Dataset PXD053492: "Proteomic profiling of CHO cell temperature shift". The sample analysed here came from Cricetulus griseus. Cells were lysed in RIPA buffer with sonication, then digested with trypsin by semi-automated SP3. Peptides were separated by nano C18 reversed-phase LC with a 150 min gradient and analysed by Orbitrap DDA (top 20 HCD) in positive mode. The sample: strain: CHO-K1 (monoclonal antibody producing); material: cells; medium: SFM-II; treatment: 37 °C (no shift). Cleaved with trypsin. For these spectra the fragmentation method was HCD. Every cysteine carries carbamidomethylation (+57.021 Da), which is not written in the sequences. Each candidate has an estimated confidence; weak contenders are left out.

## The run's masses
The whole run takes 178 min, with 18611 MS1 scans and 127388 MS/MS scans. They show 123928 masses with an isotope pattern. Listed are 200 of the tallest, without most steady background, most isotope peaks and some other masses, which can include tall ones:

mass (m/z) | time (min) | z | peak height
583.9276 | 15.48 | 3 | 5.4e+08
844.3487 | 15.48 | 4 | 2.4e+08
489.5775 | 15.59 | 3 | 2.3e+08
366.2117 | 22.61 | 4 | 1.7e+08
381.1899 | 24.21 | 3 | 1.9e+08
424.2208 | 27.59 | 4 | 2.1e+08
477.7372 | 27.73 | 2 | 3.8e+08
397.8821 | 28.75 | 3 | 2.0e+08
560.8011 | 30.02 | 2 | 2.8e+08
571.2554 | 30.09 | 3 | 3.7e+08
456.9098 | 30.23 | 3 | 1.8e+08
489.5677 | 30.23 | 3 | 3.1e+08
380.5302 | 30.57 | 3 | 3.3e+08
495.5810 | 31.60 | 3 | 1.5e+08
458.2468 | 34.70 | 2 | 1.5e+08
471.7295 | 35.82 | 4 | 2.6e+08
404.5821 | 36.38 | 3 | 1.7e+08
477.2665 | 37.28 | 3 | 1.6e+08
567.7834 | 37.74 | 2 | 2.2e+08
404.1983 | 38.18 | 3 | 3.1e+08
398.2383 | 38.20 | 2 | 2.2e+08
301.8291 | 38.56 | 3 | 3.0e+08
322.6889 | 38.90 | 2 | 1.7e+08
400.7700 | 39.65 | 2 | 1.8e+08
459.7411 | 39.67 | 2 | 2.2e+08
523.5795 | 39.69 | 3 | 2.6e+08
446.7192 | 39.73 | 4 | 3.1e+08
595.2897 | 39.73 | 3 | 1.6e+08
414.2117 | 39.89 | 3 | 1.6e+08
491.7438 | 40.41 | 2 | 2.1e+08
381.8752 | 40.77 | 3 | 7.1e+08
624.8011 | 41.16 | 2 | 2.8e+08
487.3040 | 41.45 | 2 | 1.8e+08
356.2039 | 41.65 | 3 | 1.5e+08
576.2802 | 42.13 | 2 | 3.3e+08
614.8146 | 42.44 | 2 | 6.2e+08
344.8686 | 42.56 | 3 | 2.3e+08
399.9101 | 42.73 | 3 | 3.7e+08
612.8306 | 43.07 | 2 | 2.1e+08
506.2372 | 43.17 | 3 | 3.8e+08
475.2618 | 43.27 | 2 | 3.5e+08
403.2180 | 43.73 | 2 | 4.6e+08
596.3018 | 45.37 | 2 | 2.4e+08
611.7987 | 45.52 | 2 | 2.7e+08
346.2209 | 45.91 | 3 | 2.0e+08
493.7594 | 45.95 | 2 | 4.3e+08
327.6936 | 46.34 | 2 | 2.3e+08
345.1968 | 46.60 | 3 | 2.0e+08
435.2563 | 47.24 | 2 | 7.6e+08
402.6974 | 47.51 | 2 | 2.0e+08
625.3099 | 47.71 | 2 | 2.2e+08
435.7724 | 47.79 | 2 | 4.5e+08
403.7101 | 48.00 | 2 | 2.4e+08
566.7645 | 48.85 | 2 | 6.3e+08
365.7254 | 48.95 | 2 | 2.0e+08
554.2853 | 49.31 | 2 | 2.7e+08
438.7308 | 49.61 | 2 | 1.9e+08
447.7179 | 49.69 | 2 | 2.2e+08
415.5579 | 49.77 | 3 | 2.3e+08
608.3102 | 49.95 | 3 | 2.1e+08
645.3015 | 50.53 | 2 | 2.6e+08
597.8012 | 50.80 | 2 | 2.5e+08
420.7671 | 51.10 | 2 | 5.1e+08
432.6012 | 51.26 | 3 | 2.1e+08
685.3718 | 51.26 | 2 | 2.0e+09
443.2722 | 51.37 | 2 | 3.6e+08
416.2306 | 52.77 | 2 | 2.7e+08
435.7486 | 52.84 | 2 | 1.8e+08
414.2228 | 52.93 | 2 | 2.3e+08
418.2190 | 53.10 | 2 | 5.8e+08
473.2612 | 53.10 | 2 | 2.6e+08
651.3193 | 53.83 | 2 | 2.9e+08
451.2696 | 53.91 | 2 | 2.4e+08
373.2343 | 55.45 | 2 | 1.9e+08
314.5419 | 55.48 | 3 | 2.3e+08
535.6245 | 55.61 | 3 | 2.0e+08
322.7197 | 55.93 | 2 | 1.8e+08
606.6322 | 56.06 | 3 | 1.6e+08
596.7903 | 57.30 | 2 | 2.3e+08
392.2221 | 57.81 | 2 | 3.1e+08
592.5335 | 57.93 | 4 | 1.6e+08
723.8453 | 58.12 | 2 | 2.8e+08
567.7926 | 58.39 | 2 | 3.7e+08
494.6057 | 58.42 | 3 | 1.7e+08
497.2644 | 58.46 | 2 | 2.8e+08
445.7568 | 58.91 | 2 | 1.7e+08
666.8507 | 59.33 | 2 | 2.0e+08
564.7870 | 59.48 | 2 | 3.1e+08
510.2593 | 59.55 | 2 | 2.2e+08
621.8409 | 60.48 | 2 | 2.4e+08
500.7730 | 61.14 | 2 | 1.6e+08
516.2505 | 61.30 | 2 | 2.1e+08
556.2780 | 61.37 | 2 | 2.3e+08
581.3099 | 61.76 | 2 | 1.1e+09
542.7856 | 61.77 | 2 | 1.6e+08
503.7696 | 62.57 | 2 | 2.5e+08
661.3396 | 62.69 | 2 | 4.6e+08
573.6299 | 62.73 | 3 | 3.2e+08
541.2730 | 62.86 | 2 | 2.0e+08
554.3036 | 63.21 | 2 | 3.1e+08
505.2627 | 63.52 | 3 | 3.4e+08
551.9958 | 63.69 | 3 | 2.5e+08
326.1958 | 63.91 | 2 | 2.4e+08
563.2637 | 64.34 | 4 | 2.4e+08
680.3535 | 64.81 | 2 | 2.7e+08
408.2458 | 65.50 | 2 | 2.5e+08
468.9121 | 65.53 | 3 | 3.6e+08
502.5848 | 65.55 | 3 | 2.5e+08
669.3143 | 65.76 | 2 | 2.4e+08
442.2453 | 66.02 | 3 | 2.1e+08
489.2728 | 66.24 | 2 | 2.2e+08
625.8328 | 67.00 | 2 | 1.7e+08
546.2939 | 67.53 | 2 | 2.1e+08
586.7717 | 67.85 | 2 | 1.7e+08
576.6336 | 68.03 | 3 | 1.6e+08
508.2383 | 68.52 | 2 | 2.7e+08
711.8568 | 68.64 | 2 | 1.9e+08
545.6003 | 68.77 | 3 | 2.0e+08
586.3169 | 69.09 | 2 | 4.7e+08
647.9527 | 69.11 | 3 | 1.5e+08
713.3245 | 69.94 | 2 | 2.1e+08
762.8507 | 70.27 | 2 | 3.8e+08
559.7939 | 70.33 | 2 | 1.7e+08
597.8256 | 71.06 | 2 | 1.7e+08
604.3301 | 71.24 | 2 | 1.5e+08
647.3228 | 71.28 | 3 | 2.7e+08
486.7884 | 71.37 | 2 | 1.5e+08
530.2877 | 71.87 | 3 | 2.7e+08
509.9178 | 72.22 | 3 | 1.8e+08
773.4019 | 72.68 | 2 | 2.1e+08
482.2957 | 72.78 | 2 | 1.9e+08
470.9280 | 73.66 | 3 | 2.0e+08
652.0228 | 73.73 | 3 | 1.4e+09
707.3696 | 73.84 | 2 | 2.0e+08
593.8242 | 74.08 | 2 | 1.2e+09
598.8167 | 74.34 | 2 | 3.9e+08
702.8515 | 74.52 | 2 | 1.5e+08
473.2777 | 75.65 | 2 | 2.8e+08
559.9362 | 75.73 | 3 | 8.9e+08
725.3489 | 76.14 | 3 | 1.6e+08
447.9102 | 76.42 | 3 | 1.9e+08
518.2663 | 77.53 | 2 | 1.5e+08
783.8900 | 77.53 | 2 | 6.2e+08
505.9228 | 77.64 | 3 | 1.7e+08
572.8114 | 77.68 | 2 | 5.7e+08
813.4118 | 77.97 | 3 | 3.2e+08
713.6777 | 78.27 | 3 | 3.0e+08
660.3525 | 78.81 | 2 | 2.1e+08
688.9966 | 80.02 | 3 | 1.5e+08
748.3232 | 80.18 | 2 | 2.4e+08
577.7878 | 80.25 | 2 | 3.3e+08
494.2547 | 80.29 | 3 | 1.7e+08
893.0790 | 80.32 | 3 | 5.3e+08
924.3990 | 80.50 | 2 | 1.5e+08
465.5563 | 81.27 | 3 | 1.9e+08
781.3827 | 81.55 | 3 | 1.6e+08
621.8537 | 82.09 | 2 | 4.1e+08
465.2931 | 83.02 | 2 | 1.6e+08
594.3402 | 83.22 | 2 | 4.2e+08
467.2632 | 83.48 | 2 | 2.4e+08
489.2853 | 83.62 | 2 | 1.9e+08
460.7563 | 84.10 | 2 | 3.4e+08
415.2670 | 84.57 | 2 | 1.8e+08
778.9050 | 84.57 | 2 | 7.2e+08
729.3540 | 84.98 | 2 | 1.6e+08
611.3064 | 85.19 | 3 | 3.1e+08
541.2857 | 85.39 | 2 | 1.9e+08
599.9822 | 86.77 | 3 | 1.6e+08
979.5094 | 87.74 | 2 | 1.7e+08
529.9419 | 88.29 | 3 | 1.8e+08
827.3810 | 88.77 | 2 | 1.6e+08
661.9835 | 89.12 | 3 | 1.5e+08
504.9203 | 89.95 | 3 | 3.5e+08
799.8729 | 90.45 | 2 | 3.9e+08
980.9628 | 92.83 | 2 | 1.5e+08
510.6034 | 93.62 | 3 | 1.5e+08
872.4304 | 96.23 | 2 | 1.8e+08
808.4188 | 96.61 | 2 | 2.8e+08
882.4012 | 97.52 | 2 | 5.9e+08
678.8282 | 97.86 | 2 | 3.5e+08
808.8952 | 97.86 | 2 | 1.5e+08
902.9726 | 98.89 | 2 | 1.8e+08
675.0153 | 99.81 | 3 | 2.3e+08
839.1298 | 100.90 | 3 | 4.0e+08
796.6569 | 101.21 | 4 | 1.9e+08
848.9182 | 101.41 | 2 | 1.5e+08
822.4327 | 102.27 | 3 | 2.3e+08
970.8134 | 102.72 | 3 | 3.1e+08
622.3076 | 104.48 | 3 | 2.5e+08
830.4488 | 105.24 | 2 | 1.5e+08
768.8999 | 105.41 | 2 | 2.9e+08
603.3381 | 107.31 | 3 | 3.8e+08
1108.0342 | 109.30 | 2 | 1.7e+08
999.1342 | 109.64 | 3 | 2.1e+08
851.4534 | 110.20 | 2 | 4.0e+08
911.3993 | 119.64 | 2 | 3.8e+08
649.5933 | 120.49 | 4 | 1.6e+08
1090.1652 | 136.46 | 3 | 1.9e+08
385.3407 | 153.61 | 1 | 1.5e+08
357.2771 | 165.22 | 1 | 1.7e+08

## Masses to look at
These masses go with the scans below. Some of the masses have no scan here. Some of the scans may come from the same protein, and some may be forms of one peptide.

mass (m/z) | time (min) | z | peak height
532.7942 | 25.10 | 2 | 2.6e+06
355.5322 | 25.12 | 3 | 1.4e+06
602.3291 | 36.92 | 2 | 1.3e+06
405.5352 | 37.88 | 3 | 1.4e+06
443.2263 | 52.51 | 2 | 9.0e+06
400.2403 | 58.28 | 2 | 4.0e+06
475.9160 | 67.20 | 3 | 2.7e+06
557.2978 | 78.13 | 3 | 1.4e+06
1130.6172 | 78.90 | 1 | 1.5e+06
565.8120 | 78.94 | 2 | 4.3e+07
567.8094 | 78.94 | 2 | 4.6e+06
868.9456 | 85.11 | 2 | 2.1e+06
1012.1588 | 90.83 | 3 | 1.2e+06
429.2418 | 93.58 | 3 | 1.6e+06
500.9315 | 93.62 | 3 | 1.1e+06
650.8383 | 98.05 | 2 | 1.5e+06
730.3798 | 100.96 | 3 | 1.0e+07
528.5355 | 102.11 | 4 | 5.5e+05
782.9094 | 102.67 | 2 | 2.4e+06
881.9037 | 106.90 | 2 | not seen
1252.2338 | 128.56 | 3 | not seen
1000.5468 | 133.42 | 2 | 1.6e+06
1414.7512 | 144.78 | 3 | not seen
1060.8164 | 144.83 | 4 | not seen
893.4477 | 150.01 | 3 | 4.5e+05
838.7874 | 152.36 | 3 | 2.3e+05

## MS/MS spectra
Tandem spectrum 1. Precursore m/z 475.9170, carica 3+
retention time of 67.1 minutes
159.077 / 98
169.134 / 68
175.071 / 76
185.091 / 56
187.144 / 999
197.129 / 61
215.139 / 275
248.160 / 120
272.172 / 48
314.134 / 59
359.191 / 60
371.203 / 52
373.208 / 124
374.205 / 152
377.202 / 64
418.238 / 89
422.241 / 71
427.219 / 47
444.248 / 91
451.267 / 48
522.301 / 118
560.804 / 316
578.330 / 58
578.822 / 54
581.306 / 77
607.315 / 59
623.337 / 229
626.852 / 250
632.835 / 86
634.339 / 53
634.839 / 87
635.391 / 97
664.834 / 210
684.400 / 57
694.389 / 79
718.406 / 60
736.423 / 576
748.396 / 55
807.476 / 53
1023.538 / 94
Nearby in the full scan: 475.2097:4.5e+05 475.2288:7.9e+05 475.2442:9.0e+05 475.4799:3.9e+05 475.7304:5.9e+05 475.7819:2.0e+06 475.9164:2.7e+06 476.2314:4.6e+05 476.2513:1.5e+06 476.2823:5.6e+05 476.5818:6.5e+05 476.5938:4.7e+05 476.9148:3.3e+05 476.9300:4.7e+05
Fragment assignments:
* 159.077 = b2
* 373.208 = y3
* 374.205 = y10+++
* 427.219 = y4-NH3
* 444.248 = y4
* 560.804 = y10++
* 581.306 = y5
* 634.339 = y11++
* 694.389 = y6
* 807.476 = y7
* 1023.538 = y9
Proposed peptide: SAFPSEILHAPEK
P(correct): 99%
Lower-ranked matches: n/a
From: Epoxide hydrolase (LOC100758590, A0A8C2QP60)

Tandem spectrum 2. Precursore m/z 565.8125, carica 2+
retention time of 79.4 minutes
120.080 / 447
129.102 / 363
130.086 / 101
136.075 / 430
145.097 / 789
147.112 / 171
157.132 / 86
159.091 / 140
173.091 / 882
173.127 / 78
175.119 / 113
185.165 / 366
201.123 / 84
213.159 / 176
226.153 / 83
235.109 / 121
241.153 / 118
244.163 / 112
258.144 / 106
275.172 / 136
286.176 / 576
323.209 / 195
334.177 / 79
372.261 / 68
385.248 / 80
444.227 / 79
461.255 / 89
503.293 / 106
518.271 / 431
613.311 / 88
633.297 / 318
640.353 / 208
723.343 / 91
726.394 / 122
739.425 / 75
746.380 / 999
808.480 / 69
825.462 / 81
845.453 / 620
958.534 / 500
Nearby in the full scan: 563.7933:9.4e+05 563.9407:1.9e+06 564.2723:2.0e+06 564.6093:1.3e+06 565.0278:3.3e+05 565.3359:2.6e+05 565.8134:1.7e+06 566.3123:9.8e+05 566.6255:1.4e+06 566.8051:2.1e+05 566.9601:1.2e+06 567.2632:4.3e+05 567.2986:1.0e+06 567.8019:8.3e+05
Fragment assignments:
* 129.102 = y1-H2O
* 130.086 = y1-NH3
* 145.097 = a2
* 147.112 = y1
* 159.091 = imm. W
* 173.091 = b2
* 185.165 = internal LV-CO
* 213.159 = internal LV
* 258.144 = y2-NH3
* 275.172 = y2
* 286.176 = b3
* 385.248 = b4
* 444.227 = y3-NH3
* 461.255 = y3
* 518.271 = y4
* 633.297 = y5
* 746.380 = y6
* 845.453 = y7
* 958.534 = y8
Proposed peptide: TALVLDGWQK
P(correct): 99%
Lower-ranked matches: n/a
From: Tetraspanin (Cd63, A0A3L7IIT8)

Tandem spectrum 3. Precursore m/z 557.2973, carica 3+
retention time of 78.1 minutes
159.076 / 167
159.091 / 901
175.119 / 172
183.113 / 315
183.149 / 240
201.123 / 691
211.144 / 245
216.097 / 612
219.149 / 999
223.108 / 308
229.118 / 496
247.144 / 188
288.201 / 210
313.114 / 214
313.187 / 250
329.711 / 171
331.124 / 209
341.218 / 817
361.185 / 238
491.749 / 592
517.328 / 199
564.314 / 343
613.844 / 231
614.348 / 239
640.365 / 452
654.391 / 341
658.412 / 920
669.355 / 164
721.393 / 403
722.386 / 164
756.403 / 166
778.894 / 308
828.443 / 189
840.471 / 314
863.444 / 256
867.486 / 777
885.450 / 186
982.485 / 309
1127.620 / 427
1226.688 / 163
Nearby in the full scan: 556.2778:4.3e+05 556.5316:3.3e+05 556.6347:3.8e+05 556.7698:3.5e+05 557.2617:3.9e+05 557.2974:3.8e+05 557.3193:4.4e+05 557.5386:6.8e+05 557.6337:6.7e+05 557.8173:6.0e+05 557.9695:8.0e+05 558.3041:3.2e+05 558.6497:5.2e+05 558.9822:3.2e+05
Fragment assignments:
* 159.091 = imm. W
* 201.123 = a2
* 229.118 = b2
* 313.114 = internal DSQ-H2O
* 331.124 = internal DSQ
* 517.328 = y5
* 564.314 = y10++
* 613.844 = y11++
* 614.348 = y11++ M+1
* 654.391 = y6
* 721.393 = y13++
* 840.471 = y7
* 1127.620 = y10
* 1226.688 = y11
Proposed peptide: IDSQVSSIWHGTLVK
P(correct): 99%
Lower-ranked matches: n/a
From: FAST kinase domain-containing protein 4 (Tbrg4, G3HMC7)
Apparently also in the isolation window: FVNLGIEPPK (2+, m/z 557.32): b2 247.144, y3 341.218, b3 361.185, y6 640.365, y8 867.486

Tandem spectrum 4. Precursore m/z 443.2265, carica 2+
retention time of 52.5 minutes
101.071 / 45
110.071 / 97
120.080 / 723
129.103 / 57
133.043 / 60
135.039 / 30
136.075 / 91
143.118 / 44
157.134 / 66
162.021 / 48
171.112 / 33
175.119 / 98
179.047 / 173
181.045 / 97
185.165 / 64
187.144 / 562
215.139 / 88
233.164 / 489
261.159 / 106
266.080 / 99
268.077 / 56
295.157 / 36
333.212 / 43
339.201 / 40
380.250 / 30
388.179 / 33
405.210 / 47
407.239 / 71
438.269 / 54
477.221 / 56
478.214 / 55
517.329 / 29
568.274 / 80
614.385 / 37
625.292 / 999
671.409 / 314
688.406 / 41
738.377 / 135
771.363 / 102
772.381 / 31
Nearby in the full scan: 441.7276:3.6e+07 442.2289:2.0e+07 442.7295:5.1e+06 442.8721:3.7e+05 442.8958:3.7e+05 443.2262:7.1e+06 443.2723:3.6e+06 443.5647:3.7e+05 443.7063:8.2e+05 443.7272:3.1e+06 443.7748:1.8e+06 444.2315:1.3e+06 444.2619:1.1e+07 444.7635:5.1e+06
Fragment assignments:
* 120.080 = imm. F
* 136.075 = imm. Y
* 143.118 = internal LG-CO
* 171.112 = internal LG
* 175.119 = y1
* 233.164 = a2
* 261.159 = b2
* 388.179 = y3-NH3
* 405.210 = y3
* 568.274 = y4
* 625.292 = y5
* 738.377 = y6
Proposed peptide: FLGYTER
P(correct): 99%
Lower-ranked matches: n/a
From: Epoxide hydrolase (LOC100758590, A0A8C2QP60)

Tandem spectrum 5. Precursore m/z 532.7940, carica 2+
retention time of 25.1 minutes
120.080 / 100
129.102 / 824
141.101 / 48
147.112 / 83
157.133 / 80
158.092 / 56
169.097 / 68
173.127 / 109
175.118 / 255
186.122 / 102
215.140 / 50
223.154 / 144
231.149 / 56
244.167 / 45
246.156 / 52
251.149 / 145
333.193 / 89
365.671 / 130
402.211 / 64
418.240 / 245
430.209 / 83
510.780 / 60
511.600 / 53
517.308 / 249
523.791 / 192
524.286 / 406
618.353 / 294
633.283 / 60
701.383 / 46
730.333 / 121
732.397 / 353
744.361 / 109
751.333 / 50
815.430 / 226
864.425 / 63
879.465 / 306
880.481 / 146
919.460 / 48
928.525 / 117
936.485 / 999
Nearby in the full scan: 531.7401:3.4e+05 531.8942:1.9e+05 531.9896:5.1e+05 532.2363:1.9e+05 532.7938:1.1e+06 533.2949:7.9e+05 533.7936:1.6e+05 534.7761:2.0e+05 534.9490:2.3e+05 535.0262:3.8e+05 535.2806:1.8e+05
Fragment assignments:
* 120.080 = imm. F
* 158.092 = y1-NH3
* 169.097 = b2-NH3
* 175.118 = y1
* 186.122 = b2
* 246.156 = y2
* 333.193 = b3
* 418.240 = y4
* 430.209 = b4-NH3
* 517.308 = y5
* 523.791 = precursor-H2O++
* 524.286 = precursor-NH3++
* 618.353 = y6
* 732.397 = y7
* 879.465 = y8
* 919.460 = y9-NH3
* 936.485 = y9
Proposed peptide: KGFNTVATAR
P(correct): 99%
Lower-ranked matches: n/a
From: Epoxide hydrolase (LOC100758590, A0A8C2QP60)

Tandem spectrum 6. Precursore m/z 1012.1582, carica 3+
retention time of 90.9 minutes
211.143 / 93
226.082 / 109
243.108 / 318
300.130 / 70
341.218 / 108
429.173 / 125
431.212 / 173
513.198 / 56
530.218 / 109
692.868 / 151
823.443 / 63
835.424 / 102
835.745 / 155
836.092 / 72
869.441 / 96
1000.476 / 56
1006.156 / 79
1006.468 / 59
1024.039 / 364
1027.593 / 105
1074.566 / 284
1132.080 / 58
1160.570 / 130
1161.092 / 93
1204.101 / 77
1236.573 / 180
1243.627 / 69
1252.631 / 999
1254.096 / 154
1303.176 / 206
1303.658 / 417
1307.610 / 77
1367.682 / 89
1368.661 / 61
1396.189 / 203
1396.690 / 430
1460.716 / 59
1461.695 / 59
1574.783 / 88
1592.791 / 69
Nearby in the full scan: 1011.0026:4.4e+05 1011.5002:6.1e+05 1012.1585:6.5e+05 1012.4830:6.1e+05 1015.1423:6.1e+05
Fragment assignments:
* 211.143 = internal LP
* 226.082 = b2-NH3
* 243.108 = b2
* 300.130 = b3
* 429.173 = b4
* 513.198 = b5-NH3
* 530.218 = b5
* 692.868 = y13++
* 1006.156 = precursor-NH3+++
* 1024.039 = y19++
* 1074.566 = y20++
* 1132.080 = y21++
* 1204.101 = y23++
* 1243.627 = y24-H2O++
* 1252.631 = y24++
* 1367.682 = y26++
* 1396.189 = y27++
* 1396.690 = y27++ M+1
Proposed peptide: NQGETPSGDTPGTFFLPASLSANNTPTRR with an M+1 precursor
P(correct): 90%
Lower-ranked matches: n/a
From: Cell division cycle protein 23 homolog (A0A8C2MG62)

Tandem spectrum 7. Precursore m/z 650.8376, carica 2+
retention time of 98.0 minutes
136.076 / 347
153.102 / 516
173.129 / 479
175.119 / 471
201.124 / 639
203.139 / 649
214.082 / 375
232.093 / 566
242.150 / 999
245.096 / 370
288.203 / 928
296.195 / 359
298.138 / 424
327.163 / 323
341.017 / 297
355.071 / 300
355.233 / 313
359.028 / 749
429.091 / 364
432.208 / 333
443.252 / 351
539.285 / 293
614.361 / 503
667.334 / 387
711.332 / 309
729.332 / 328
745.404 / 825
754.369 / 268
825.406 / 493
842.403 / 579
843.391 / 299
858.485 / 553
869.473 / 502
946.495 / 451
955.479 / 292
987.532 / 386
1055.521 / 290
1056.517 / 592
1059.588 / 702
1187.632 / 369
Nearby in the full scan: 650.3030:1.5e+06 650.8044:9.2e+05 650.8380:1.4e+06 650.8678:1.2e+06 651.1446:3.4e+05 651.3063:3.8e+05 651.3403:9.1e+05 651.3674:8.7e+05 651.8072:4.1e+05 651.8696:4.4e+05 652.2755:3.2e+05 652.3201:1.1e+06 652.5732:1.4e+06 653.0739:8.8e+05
Fragment assignments:
* 203.139 = y2
* 214.082 = b3-H2O
* 232.093 = b3
* 327.163 = b4-H2O
* 432.208 = b5
* 711.332 = b8-H2O
* 729.332 = b8
* 869.473 = y8
Proposed peptide: SGSISPAELQQAL
P(correct): 85%
Lower-ranked matches: n/a
From: Peflin (Pef1, A0A9J7FEH8)

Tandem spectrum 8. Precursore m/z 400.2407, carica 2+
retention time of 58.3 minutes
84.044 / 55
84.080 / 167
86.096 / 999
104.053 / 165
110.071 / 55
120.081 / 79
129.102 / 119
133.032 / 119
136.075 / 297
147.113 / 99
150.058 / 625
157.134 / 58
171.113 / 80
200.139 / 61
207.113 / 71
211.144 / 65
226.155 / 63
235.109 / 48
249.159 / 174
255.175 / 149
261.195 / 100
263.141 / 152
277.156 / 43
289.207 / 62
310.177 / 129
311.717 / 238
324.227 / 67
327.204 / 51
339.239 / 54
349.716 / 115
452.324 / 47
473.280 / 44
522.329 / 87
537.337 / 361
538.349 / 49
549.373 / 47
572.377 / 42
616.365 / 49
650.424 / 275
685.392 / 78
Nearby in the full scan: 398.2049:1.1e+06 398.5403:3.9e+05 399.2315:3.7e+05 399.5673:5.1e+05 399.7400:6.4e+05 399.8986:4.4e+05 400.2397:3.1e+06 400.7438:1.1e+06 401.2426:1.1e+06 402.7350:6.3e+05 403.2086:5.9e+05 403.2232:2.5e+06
Fragment assignments:
* 84.080 = imm. K-NH3
* 86.096 = imm. L/I
* 104.053 = imm. M
* 150.058 = y1
* 171.113 = a2
* 211.144 = internal PL
* 226.155 = internal PK
* 263.141 = y2
* 310.177 = b3-NH3
* 324.227 = internal PLL
* 327.204 = b3
* 339.239 = internal KPL
* 349.716 = y6++
* 452.324 = internal KPLL
* 473.280 = y4
* 537.337 = b5
* 549.373 = internal PKPLL
* 650.424 = b6
Proposed peptide: TPKPLLM
P(correct): 90%
Lower-ranked matches: n/a
From: Epoxide hydrolase (LOC100758590, A0A8C2QP60)

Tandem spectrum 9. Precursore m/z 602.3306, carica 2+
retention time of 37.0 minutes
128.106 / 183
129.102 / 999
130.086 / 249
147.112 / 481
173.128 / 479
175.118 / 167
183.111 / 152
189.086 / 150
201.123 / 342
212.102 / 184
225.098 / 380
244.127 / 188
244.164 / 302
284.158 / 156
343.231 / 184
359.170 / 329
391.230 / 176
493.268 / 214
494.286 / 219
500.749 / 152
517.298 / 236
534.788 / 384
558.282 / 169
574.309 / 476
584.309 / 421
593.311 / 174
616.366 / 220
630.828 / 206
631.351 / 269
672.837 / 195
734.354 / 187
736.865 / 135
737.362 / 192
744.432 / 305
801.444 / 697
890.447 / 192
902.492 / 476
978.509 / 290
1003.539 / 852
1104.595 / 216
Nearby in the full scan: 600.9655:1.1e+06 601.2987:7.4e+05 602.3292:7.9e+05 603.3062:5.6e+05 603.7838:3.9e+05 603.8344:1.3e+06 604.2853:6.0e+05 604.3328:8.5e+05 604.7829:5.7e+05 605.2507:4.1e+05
Fragment assignments:
* 129.102 = y1-H2O
* 130.086 = y1-NH3
* 147.112 = y1
* 173.128 = a2
* 183.111 = b2-H2O
* 201.123 = b2
* 284.158 = b3-H2O
* 343.231 = y3
* 493.268 = y10-H2O++
* 517.298 = y5
* 616.366 = y6
* 801.444 = y8
* 902.492 = y9
* 1003.539 = y10
* 1104.595 = y11
Proposed peptide: VTTTGQVSSPVK
P(correct): 99%
Lower-ranked matches: n/a
From: DNA ligase (Lig3, G3GTU1)

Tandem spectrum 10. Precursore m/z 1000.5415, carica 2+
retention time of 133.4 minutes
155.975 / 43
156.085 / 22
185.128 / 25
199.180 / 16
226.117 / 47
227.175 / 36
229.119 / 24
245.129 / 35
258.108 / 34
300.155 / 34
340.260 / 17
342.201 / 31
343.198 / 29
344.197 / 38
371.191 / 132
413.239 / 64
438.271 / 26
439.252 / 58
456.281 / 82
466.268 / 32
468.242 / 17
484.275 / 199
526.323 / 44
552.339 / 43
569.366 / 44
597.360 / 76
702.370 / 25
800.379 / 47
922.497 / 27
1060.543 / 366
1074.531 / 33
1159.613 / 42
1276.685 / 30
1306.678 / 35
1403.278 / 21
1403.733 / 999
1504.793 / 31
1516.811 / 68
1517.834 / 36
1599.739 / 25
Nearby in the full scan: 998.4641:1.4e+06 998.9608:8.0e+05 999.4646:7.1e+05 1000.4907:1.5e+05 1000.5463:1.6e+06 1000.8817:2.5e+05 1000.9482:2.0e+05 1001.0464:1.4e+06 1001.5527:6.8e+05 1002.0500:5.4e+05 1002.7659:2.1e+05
Fragment assignments:
* 185.128 = b2
* 199.180 = internal LL-CO
* 227.175 = internal LL
* 229.119 = internal DL
* 245.129 = internal PF
* 258.108 = internal AAD
* 300.155 = internal ADL
* 342.201 = internal DLL
* 343.198 = a4
* 344.197 = internal PFV
* 371.191 = b4
* 413.239 = internal ADLL
* 439.252 = internal DLLP
* 456.281 = a5
* 466.268 = b5-H2O
* 484.275 = b5
* 569.366 = a6
* 597.360 = b6
* 702.370 = y13++
* 1060.543 = y10
* 1159.613 = y11
* 1306.678 = y12
* 1403.733 = y13
* 1516.811 = y14
Proposed peptide: LAADLLPFVPSMTLGEVAR
P(correct): 90%
Lower-ranked matches: n/a
From: FAST kinase domain-containing protein 4 (Tbrg4, G3HMC7)

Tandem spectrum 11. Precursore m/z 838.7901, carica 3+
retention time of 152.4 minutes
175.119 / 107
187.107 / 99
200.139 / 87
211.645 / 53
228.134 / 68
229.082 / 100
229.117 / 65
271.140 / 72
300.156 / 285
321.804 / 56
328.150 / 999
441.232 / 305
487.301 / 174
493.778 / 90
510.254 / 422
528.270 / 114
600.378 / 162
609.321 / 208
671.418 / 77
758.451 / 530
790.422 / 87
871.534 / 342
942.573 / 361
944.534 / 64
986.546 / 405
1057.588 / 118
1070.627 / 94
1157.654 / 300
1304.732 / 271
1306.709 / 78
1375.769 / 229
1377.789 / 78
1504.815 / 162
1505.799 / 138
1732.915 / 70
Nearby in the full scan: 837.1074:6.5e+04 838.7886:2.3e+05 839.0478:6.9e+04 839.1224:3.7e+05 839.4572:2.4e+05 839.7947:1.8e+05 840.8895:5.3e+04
Fragment assignments:
* 175.119 = y1
* 187.107 = internal SV
* 200.139 = internal NL-CO
* 228.134 = internal NL
* 229.082 = b2
* 271.140 = internal GVN
* 300.156 = a3
* 328.150 = b3
* 441.232 = b4
* 487.301 = y4
* 510.254 = b5-H2O
* 528.270 = b5
* 600.378 = y5
* 609.321 = b6-H2O
* 671.418 = y6
* 758.451 = y7
* 871.534 = y8
* 942.573 = y9
* 1070.627 = y10
* 1157.654 = y11
* 1304.732 = y12
* 1375.769 = y13
* 1504.815 = y14
Proposed peptide: [+42.0106]-ADVLSVGVNLEAFSQAISAIQALR
P(correct): 99%
Lower-ranked matches: n/a
From: Mediator of RNA polymerase II transcription subunit 27 (Med27, G3I9P4)

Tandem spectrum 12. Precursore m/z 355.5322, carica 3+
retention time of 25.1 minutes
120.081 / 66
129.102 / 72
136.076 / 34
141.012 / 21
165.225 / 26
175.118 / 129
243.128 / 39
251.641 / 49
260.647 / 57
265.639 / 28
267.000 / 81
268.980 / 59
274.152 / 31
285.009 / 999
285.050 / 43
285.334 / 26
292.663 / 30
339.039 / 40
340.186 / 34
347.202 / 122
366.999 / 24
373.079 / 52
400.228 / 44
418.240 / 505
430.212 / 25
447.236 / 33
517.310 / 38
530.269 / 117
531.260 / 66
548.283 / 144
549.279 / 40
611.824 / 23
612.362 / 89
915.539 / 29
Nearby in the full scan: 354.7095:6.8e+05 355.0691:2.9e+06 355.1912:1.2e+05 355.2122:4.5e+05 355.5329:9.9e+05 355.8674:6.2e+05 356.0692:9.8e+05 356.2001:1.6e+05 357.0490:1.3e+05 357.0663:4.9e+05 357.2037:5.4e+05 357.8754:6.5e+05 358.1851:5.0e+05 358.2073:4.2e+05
Same neutral mass as scan 5, in a different charge state and at about the same time. Recurring here: that scan's y1, y4 and y5.
Fragment assignments:
* 120.081 = imm. F
* 175.118 = y1
* 265.639 = b5-H2O++
* 347.202 = y3
* 400.228 = y4-H2O
* 418.240 = y4
* 430.212 = b4-NH3
* 447.236 = b4
* 517.310 = y5
* 530.269 = b5-H2O
* 531.260 = b5-NH3
* 548.283 = b5
Proposed peptide: KGFNTVATAR
P(correct): 99%
Lower-ranked matches: n/a
From: Epoxide hydrolase (LOC100758590, A0A8C2QP60)

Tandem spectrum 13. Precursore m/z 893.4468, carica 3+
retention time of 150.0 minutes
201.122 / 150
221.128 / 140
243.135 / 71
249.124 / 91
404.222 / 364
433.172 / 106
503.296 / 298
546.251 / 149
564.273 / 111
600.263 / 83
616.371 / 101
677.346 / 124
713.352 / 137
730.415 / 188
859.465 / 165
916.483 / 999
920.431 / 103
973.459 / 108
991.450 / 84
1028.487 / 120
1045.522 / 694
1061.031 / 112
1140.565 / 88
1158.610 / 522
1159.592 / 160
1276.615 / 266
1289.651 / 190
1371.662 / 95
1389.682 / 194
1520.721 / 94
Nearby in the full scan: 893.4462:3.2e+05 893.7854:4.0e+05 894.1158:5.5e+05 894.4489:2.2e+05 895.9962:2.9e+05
Fragment assignments:
* 201.122 = internal SL
* 221.128 = a2
* 243.135 = internal LE
* 249.124 = b2
* 404.222 = y4
* 433.172 = b4-H2O
* 503.296 = y5
* 546.251 = b5-H2O
* 564.273 = b5
* 616.371 = y6
* 677.346 = b6
* 730.415 = y7
* 859.465 = y8
* 916.483 = y9
* 920.431 = b8
* 973.459 = b9-H2O
* 1028.487 = y10-NH3
* 1045.522 = y10
* 1158.610 = y11
* 1276.615 = b12
* 1289.651 = y12
* 1371.662 = b13-H2O
* 1389.682 = b13
* 1520.721 = b14
Proposed peptide: TFDSLIQDALDGLMLEGENIVSAAR
P(correct): 99%
Lower-ranked matches: n/a
From: Exocyst complex component 7 (Exoc7, A0A9J7GDJ5)

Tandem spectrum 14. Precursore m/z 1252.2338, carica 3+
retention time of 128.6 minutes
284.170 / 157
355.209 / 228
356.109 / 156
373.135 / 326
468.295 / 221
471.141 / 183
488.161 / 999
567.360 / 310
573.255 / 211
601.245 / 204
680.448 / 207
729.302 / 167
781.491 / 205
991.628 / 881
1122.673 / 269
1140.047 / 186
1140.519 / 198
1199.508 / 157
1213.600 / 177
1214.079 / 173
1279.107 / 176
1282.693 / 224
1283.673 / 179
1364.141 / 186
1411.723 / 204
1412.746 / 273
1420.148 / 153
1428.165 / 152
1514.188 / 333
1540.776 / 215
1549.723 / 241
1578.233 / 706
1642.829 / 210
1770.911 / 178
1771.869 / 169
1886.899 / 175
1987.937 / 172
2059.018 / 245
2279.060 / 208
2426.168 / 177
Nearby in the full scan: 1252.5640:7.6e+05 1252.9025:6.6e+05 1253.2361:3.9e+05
Fragment assignments:
* 284.170 = y2
* 355.209 = y3
* 356.109 = b3-NH3
* 373.135 = b3
* 468.295 = y4
* 471.141 = b4-NH3
* 488.161 = b4
* 567.360 = y5
* 573.255 = a5
* 601.245 = b5
* 680.448 = y6
* 729.302 = b7
* 781.491 = y7
* 991.628 = y9
* 1122.673 = y10
* 1199.508 = b12
* 1282.693 = y11
* 1411.723 = y12
* 1540.776 = y13
* 1770.911 = y15
Proposed peptide: NEEDIGAGDQGLMFGYATDETEECMPLTIVLAHK
P(correct): 99%
Lower-ranked matches: n/a
From: S-adenosylmethionine synthase (Mat2a, A0A9J7GG14)

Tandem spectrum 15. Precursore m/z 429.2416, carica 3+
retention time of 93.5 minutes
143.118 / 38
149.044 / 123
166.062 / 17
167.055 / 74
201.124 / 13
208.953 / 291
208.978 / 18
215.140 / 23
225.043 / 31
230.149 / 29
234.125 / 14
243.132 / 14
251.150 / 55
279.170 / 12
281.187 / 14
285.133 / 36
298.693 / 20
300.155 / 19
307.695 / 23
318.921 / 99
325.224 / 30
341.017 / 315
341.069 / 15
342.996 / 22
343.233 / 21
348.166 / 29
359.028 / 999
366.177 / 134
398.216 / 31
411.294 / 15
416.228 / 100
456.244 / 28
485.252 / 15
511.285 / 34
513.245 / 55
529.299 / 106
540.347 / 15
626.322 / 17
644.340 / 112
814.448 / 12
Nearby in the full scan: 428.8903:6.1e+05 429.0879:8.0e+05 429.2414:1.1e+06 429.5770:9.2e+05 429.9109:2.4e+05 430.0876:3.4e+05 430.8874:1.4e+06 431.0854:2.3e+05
Fragment assignments:
* 230.149 = b2
* 279.170 = y2
* 325.224 = b3-H2O
* 343.233 = b3
* 398.216 = y3-H2O
* 416.228 = y3
* 511.285 = b5-H2O
* 529.299 = b5
* 626.322 = y5-H2O
* 644.340 = y5
* 814.448 = y7
Proposed peptide: TKIEGLDIHFI
P(correct): 99%
Lower-ranked matches: n/a
From: Epoxide hydrolase (LOC100758590, A0A8C2QP60)

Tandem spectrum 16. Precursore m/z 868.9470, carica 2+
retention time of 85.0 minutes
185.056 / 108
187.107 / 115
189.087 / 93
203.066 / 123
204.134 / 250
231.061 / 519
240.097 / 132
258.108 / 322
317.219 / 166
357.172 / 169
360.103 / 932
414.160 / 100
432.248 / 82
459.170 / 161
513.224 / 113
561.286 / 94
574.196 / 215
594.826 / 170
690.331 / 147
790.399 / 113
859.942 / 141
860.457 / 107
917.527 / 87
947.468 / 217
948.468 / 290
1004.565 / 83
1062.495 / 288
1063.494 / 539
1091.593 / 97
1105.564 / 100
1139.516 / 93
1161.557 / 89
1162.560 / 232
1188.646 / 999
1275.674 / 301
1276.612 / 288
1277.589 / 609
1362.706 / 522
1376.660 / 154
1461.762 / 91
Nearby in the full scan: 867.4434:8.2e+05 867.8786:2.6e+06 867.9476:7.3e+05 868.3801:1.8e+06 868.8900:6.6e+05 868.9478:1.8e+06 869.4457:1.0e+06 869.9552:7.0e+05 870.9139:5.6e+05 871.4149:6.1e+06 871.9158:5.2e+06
Fragment assignments:
* 187.107 = y2-NH3
* 189.087 = b2
* 204.134 = y2
* 258.108 = b3-H2O
* 317.219 = y3
* 357.172 = b4-H2O
* 594.826 = y12++
* 859.942 = precursor-H2O++
* 917.527 = y9
* 1004.565 = y10
* 1091.593 = y11
* 1188.646 = y12
* 1275.674 = y13
* 1362.706 = y14
* 1461.762 = y15
Proposed peptide: TSSVSSPSSGSLTELLGK
P(correct): 99%
Lower-ranked matches: n/a
From: FAST kinase domain-containing protein 4 (Tbrg4, G3HMC7)

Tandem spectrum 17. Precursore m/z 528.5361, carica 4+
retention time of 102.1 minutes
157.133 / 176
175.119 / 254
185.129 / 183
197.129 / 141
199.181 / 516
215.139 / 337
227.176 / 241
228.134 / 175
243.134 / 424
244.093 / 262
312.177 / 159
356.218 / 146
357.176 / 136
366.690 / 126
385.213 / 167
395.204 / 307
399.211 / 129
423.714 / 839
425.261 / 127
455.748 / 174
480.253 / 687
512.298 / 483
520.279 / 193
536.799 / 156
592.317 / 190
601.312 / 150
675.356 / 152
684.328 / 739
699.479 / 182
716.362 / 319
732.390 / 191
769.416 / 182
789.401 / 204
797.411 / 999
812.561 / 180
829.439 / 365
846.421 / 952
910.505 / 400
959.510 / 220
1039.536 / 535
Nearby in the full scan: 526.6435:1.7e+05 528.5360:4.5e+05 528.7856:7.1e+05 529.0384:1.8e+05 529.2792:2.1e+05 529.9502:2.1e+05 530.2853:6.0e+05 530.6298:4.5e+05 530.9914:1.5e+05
Fragment assignments:
* 175.119 = y1
* 199.181 = internal LL-CO
* 215.139 = internal EL-CO
* 227.176 = internal LL
* 228.134 = internal LGG
* 243.134 = internal EL
* 312.177 = y2
* 356.218 = internal ELL
* 366.690 = y6++
* 395.204 = y7++
* 399.211 = b7++
* 423.714 = y8++
* 425.261 = y3
* 455.748 = b8++
* 480.253 = y9++
* 512.298 = y4
* 520.279 = b9++
* 536.799 = y10++
* 592.317 = y11-H2O++
* 601.312 = y11++
* 675.356 = y5
* 684.328 = b6
* 732.390 = y6
* 769.416 = a7
* 789.401 = y7
* 797.411 = b7
* 846.421 = y8
* 910.505 = b8
* 959.510 = y9
* 1039.536 = b9
Proposed peptide: ATRPEELLELLGGGYSLHR
P(correct): 99%
Lower-ranked matches: n/a
From: FAST kinase domain-containing protein 4 (Tbrg4, G3HMC7)

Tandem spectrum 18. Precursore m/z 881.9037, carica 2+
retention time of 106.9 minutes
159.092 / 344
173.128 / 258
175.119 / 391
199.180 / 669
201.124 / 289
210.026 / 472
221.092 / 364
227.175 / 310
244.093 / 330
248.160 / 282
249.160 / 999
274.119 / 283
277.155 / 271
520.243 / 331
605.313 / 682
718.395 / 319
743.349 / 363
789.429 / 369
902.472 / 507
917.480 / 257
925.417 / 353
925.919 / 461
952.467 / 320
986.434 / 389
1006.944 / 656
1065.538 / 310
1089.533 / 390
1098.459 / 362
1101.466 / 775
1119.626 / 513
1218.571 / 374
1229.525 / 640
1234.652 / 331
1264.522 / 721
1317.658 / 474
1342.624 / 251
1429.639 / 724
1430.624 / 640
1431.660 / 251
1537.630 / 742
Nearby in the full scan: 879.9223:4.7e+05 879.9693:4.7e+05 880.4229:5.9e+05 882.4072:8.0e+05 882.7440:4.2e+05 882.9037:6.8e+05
Fragment assignments:
* 175.119 = y1
* 952.467 = y8
* 1089.533 = y9
* 1218.571 = y10
* 1317.658 = y11
Proposed peptide: CGEVVEHLEESTAFR
P(correct): 90%
Lower-ranked matches: n/a
From: Cell division cycle protein 23 homolog (A0A8C2MG62)

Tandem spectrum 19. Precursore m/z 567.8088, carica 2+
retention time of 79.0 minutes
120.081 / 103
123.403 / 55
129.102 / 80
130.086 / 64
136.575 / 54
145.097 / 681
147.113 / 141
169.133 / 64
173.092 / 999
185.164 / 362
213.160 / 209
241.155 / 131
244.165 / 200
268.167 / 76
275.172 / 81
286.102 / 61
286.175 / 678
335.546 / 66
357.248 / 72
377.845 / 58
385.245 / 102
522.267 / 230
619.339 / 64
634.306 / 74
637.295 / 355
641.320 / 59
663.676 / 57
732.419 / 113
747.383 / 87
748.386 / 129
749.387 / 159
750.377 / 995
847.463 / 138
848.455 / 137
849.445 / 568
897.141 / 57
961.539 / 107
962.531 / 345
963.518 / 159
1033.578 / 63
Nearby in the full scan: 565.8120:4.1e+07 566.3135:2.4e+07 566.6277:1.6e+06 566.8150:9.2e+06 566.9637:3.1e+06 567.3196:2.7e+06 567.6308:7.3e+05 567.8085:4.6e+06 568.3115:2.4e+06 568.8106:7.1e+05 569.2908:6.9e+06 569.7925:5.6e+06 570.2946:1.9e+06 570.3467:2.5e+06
Compared with scan 2, the neutral mass is about 3.99 Da heavier. Recurring here: scan 2's b2, b3, b4, y1 and y2. Shifted by that mass: scan 2's y4 to 522.267, y5 to 637.295, y6 to 750.377, y7 to 849.445, y8 to 962.531.
Fragment assignments:
* 129.102 = y1-H2O
* 130.086 = y1-NH3
* 145.097 = a2
* 147.113 = y1
* 173.092 = b2
* 185.164 = internal LV-CO
* 213.160 = internal LV
* 268.167 = b3-H2O
* 275.172 = y2
* 286.175 = b3
* 357.248 = a4
* 385.245 = b4
* 522.267 = y4
* 637.295 = y5
* 750.377 = y6
* 849.445 = y7
* 962.531 = y8
* 1033.578 = y9
Proposed peptide: TALVLDGW[+3.9949]QK
P(correct): 90%
Lower-ranked matches: n/a
From: Tetraspanin (Cd63, A0A3L7IIT8)

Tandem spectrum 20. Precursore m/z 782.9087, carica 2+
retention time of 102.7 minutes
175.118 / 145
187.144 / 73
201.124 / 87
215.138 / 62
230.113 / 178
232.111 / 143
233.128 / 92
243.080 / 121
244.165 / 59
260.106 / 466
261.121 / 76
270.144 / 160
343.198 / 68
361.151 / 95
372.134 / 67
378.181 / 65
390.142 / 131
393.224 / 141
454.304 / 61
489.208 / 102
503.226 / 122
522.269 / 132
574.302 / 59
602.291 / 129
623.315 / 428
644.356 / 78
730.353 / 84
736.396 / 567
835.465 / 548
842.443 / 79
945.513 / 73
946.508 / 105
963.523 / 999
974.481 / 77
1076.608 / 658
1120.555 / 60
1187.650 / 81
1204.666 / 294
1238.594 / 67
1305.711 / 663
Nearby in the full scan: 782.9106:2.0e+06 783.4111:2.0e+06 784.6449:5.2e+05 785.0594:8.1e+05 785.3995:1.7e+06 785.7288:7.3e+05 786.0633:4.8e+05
Fragment assignments:
* 175.118 = y1
* 187.144 = internal LT-CO
* 215.138 = internal LT
* 230.113 = internal TQ
* 232.111 = a2
* 260.106 = b2
* 343.198 = internal TQL
* 361.151 = b3
* 372.134 = internal CTQ-H2O
* 390.142 = internal CTQ
* 393.224 = y3
* 454.304 = internal LQVL
* 489.208 = b4
* 503.226 = internal CTQL
* 522.269 = y4
* 574.302 = a5
* 602.291 = b5
* 623.315 = y5
* 644.356 = y11-H2O++
* 730.353 = b6
* 736.396 = y6
* 835.465 = y7
* 945.513 = y8-H2O
* 963.523 = y8
* 1076.608 = y9
* 1204.666 = y10
* 1305.711 = y11
Proposed peptide: VCTQLQVLTEAFR
P(correct): 99%
Lower-ranked matches: n/a
From: Peflin (Pef1, A0A9J7FEH8)

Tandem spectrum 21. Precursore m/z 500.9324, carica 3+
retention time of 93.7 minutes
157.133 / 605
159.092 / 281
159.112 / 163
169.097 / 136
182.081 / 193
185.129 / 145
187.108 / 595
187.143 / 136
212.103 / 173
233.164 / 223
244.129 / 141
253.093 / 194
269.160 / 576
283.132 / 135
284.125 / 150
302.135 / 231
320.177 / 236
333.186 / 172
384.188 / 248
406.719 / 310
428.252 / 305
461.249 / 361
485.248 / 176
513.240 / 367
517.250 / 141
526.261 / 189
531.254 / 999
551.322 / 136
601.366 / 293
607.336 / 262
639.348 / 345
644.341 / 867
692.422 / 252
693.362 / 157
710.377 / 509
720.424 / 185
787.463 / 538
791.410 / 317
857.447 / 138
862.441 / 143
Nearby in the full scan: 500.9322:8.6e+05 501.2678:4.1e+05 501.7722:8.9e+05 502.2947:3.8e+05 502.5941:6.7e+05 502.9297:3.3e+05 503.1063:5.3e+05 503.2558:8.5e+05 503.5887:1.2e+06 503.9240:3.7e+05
Fragment assignments:
* 157.133 = a2
* 185.129 = b2
* 212.103 = internal PN
* 244.129 = internal KD
* 253.093 = internal DH
* 269.160 = y2
* 320.177 = b6++
* 384.188 = y3
* 428.252 = b4
* 513.240 = y4-H2O
* 531.254 = y4
* 639.348 = b6
* 644.341 = y5
* 693.362 = b7-NH3
* 710.377 = b7
* 791.410 = y6
* 857.447 = b8
* 862.441 = y7
Proposed peptide: ALKDPNAFLFDHL
P(correct): 99%
Lower-ranked matches: n/a
From: Eukaryotic translation initiation factor 3 subunit M (Eif3m, G3GZB1)

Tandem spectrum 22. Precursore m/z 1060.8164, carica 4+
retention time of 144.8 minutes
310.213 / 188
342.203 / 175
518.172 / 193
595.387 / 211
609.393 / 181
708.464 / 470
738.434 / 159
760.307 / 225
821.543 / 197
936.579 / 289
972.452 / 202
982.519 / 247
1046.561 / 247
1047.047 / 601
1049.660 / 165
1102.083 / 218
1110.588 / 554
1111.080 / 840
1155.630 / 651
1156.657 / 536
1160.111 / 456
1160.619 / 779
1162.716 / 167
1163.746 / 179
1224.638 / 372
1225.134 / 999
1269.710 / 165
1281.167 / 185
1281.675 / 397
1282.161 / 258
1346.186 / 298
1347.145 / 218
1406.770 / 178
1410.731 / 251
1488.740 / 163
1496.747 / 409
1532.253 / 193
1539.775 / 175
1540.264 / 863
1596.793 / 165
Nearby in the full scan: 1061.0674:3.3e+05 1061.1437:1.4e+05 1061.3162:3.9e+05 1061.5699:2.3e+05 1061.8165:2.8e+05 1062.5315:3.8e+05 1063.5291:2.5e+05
Fragment assignments:
* 310.213 = internal PVL
* 342.203 = internal ILD
* 595.387 = b6
* 708.464 = b7
* 821.543 = b8
* 936.579 = b9
* 1046.561 = y18++
* 1049.660 = b10
* 1102.083 = y19-NH3++
* 1110.588 = y19++
* 1111.080 = y19++ M+1
* 1155.630 = y10
* 1160.111 = y20++
* 1160.619 = y20++ M+1
* 1224.638 = y21++
* 1225.134 = y21++ M+1
* 1281.167 = y22++
* 1281.675 = y22++ M+1
* 1539.775 = y27++
Proposed peptide: VVSPVLILDLISGDEELEVQEDVTLEHLPESVLQDVIR
P(correct): 90%
Lower-ranked matches: n/a
From: Exocyst complex component 7 (Exoc7, A0A9J7GDJ5)

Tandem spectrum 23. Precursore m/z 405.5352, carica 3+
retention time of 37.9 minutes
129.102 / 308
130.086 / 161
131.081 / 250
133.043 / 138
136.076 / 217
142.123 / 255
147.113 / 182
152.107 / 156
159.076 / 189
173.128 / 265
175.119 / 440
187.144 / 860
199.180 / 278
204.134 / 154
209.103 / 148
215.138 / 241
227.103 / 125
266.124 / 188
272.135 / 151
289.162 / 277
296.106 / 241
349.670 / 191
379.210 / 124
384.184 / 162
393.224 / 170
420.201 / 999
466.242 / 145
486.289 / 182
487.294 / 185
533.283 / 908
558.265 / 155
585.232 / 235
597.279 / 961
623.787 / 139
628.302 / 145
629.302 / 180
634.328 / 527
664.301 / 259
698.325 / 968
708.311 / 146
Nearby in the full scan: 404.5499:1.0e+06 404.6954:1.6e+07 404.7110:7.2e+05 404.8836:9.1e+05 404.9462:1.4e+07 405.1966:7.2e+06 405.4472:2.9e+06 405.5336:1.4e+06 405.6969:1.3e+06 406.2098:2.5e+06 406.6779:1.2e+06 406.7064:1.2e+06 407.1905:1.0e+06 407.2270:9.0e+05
Fragment assignments:
* 175.119 = y1
* 266.124 = b3
* 272.135 = y2-NH3
* 289.162 = y2
* 379.210 = b4
* 420.201 = y3
* 466.242 = b5
* 533.283 = y4
* 664.301 = b7-H2O
Proposed peptide: AGHLSESLMNR
P(correct): 99%
Lower-ranked matches: n/a
From: FAST kinase domain-containing protein 4 (Tbrg4, G3HMC7)

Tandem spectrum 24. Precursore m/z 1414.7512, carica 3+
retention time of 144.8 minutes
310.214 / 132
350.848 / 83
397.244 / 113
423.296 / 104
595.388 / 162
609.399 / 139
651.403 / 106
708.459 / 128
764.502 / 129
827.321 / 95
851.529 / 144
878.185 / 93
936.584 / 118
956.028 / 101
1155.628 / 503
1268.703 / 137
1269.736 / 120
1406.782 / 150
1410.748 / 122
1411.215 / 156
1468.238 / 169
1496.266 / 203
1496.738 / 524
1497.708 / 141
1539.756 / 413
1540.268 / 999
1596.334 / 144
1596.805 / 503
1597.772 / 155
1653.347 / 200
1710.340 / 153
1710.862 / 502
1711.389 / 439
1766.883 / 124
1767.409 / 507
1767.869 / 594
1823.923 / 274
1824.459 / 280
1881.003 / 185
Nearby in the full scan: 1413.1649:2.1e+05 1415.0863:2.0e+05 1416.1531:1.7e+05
Fragment assignments:
* 397.244 = internal SPVL
* 423.296 = internal PVLI
* 595.388 = b6
* 651.403 = internal PVLILD
* 708.459 = b7
* 936.584 = b9
* 1155.628 = y10
* 1268.703 = y11
* 1496.266 = y26++
* 1539.756 = y27++
* 1540.268 = y27++ M+1
* 1710.340 = y30++
* 1766.883 = y31++
Proposed peptide: VVSPVLILDLISGDEELEVQEDVTLEHLPESVLQDVIR with an M+2 precursor
P(correct): 60%
Lower-ranked matches: n/a
From: Exocyst complex component 7 (Exoc7, A0A9J7GDJ5), if the peptide is right

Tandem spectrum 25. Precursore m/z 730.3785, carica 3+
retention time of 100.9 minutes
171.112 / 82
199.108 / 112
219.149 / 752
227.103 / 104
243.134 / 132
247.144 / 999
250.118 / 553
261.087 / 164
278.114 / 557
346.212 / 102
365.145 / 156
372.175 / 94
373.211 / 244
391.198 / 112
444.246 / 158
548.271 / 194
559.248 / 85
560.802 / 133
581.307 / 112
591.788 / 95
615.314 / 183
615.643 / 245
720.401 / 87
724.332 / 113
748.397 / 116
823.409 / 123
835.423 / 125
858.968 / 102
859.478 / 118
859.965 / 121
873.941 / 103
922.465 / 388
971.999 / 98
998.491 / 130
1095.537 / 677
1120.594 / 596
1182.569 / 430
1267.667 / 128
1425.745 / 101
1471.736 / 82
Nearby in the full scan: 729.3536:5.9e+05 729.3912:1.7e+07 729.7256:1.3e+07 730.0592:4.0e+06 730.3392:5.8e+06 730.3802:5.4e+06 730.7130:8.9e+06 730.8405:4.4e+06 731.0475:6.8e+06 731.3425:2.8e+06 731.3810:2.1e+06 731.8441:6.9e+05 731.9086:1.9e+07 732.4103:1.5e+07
Compared with scan 1, the neutral mass is about 763.38 Da heavier. Shared peaks include that scan's y3, y4, y5 and y10++. Moved by the same mass: that scan's b2 to 922.465 (b9 here).
Fragment assignments:
* 171.112 = internal PT-CO
* 199.108 = internal PT
* 219.149 = a2
* 227.103 = internal PE
* 243.134 = internal EI
* 247.144 = b2
* 346.212 = b3
* 373.211 = y3
* 444.246 = y4
* 560.802 = y10++
* 581.307 = y5
* 615.314 = y17+++
* 615.643 = y17+++ M+1
* 823.409 = y15++
* 873.941 = y16++
* 922.465 = b9
* 971.999 = y18++
* 1120.594 = y10
* 1267.667 = y11
* 1425.745 = y13
Proposed peptide: VFVPTGYSAFPSEILHAPEK
P(correct): 99%
Lower-ranked matches: n/a
From: Epoxide hydrolase (LOC100758590, A0A8C2QP60)
Apparently also in the isolation window: NYSPYDMLESIK (2+, m/z 730.34): b2 278.114, b3 365.145, y7 835.423, y8 998.491, y9 1095.537, y10 1182.569

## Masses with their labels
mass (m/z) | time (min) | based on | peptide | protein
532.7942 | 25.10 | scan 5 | KGFNTVATAR | Epoxide hydrolase (A0A8C2QP60)
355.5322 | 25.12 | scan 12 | KGFNTVATAR | Epoxide hydrolase (A0A8C2QP60)
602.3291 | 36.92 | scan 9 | VTTTGQVSSPVK | Lig3
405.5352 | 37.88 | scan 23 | AGHLSESLMNR | Tbrg4
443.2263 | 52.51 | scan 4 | FLGYTER | Epoxide hydrolase (A0A8C2QP60)
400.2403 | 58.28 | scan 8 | TPKPLLM | Epoxide hydrolase (A0A8C2QP60)
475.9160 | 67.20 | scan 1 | SAFPSEILHAPEK | Epoxide hydrolase (A0A8C2QP60)
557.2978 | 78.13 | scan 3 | IDSQVSSIWHGTLVK | Tbrg4
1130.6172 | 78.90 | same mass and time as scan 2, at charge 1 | TALVLDGWQK | Cd63
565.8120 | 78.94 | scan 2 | TALVLDGWQK | Cd63
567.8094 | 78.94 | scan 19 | TALVLDGW[+3.9949]QK | Cd63
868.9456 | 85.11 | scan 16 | TSSVSSPSSGSLTELLGK | Tbrg4
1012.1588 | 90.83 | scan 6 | NQGETPSGDTPGTFFLPASLSANNTPTRR with an M+1 precursor | Cell division cycle protein 23 homolog (A0A8C2MG62)
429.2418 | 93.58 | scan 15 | TKIEGLDIHFI | Epoxide hydrolase (A0A8C2QP60)
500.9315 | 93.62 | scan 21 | ALKDPNAFLFDHL | Eif3m
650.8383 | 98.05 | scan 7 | SGSISPAELQQAL | Pef1
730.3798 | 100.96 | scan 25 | VFVPTGYSAFPSEILHAPEK | Epoxide hydrolase (A0A8C2QP60)
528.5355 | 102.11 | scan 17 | ATRPEELLELLGGGYSLHR | Tbrg4
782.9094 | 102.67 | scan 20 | VCTQLQVLTEAFR | Pef1
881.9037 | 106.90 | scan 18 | CGEVVEHLEESTAFR | Cell division cycle protein 23 homolog (A0A8C2MG62)
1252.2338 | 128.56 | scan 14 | NEEDIGAGDQGLMFGYATDETEECMPLTIVLAHK | Mat2a
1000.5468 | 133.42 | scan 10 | LAADLLPFVPSMTLGEVAR | Tbrg4
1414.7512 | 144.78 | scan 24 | VVSPVLILDLISGDEELEVQEDVTLEHLPESVLQDVIR with an M+2 precursor (uncertain) | Exoc7, if the peptide is right
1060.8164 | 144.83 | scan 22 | VVSPVLILDLISGDEELEVQEDVTLEHLPESVLQDVIR | Exoc7
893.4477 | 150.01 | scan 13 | TFDSLIQDALDGLMLEGENIVSAAR | Exoc7
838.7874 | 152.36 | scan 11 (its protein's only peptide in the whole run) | [+42.0106]-ADVLSVGVNLEAFSQAISAIQALR | Med27 (rests on one peptide)

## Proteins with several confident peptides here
- Scans 1, 4, 5, 8, 12, 15 and 25: 6 peptides of Epoxide hydrolase (LOC100758590, A0A8C2QP60). These scans cover residues 118-128, 140-146, 197-206, 271-277 and 392-411 of its 455 residues.
- Scans 3, 10, 16, 17 and 23: 5 peptides of FAST kinase domain-containing protein 4 (Tbrg4, G3HMC7). These scans cover residues 40-57, 77-95, 132-146, 229-239 and 314-332 of its 629 residues.
- Scans 6 and 18: 2 peptides of Cell division cycle protein 23 homolog (A0A8C2MG62). These scans cover residues 518-532 and 576-604 of its 615 residues.
- Scans 7 and 20: 2 peptides of Peflin (Pef1, A0A9J7FEH8). These scans cover residues 206-218 and 254-266 of its 292 residues.
- Scans 13 and 22: 2 peptides of Exocyst complex component 7 (Exoc7, A0A9J7GDJ5). These scans cover residues 164-201 and 366-390 of its 707 residues. Scan 24 may belong here too.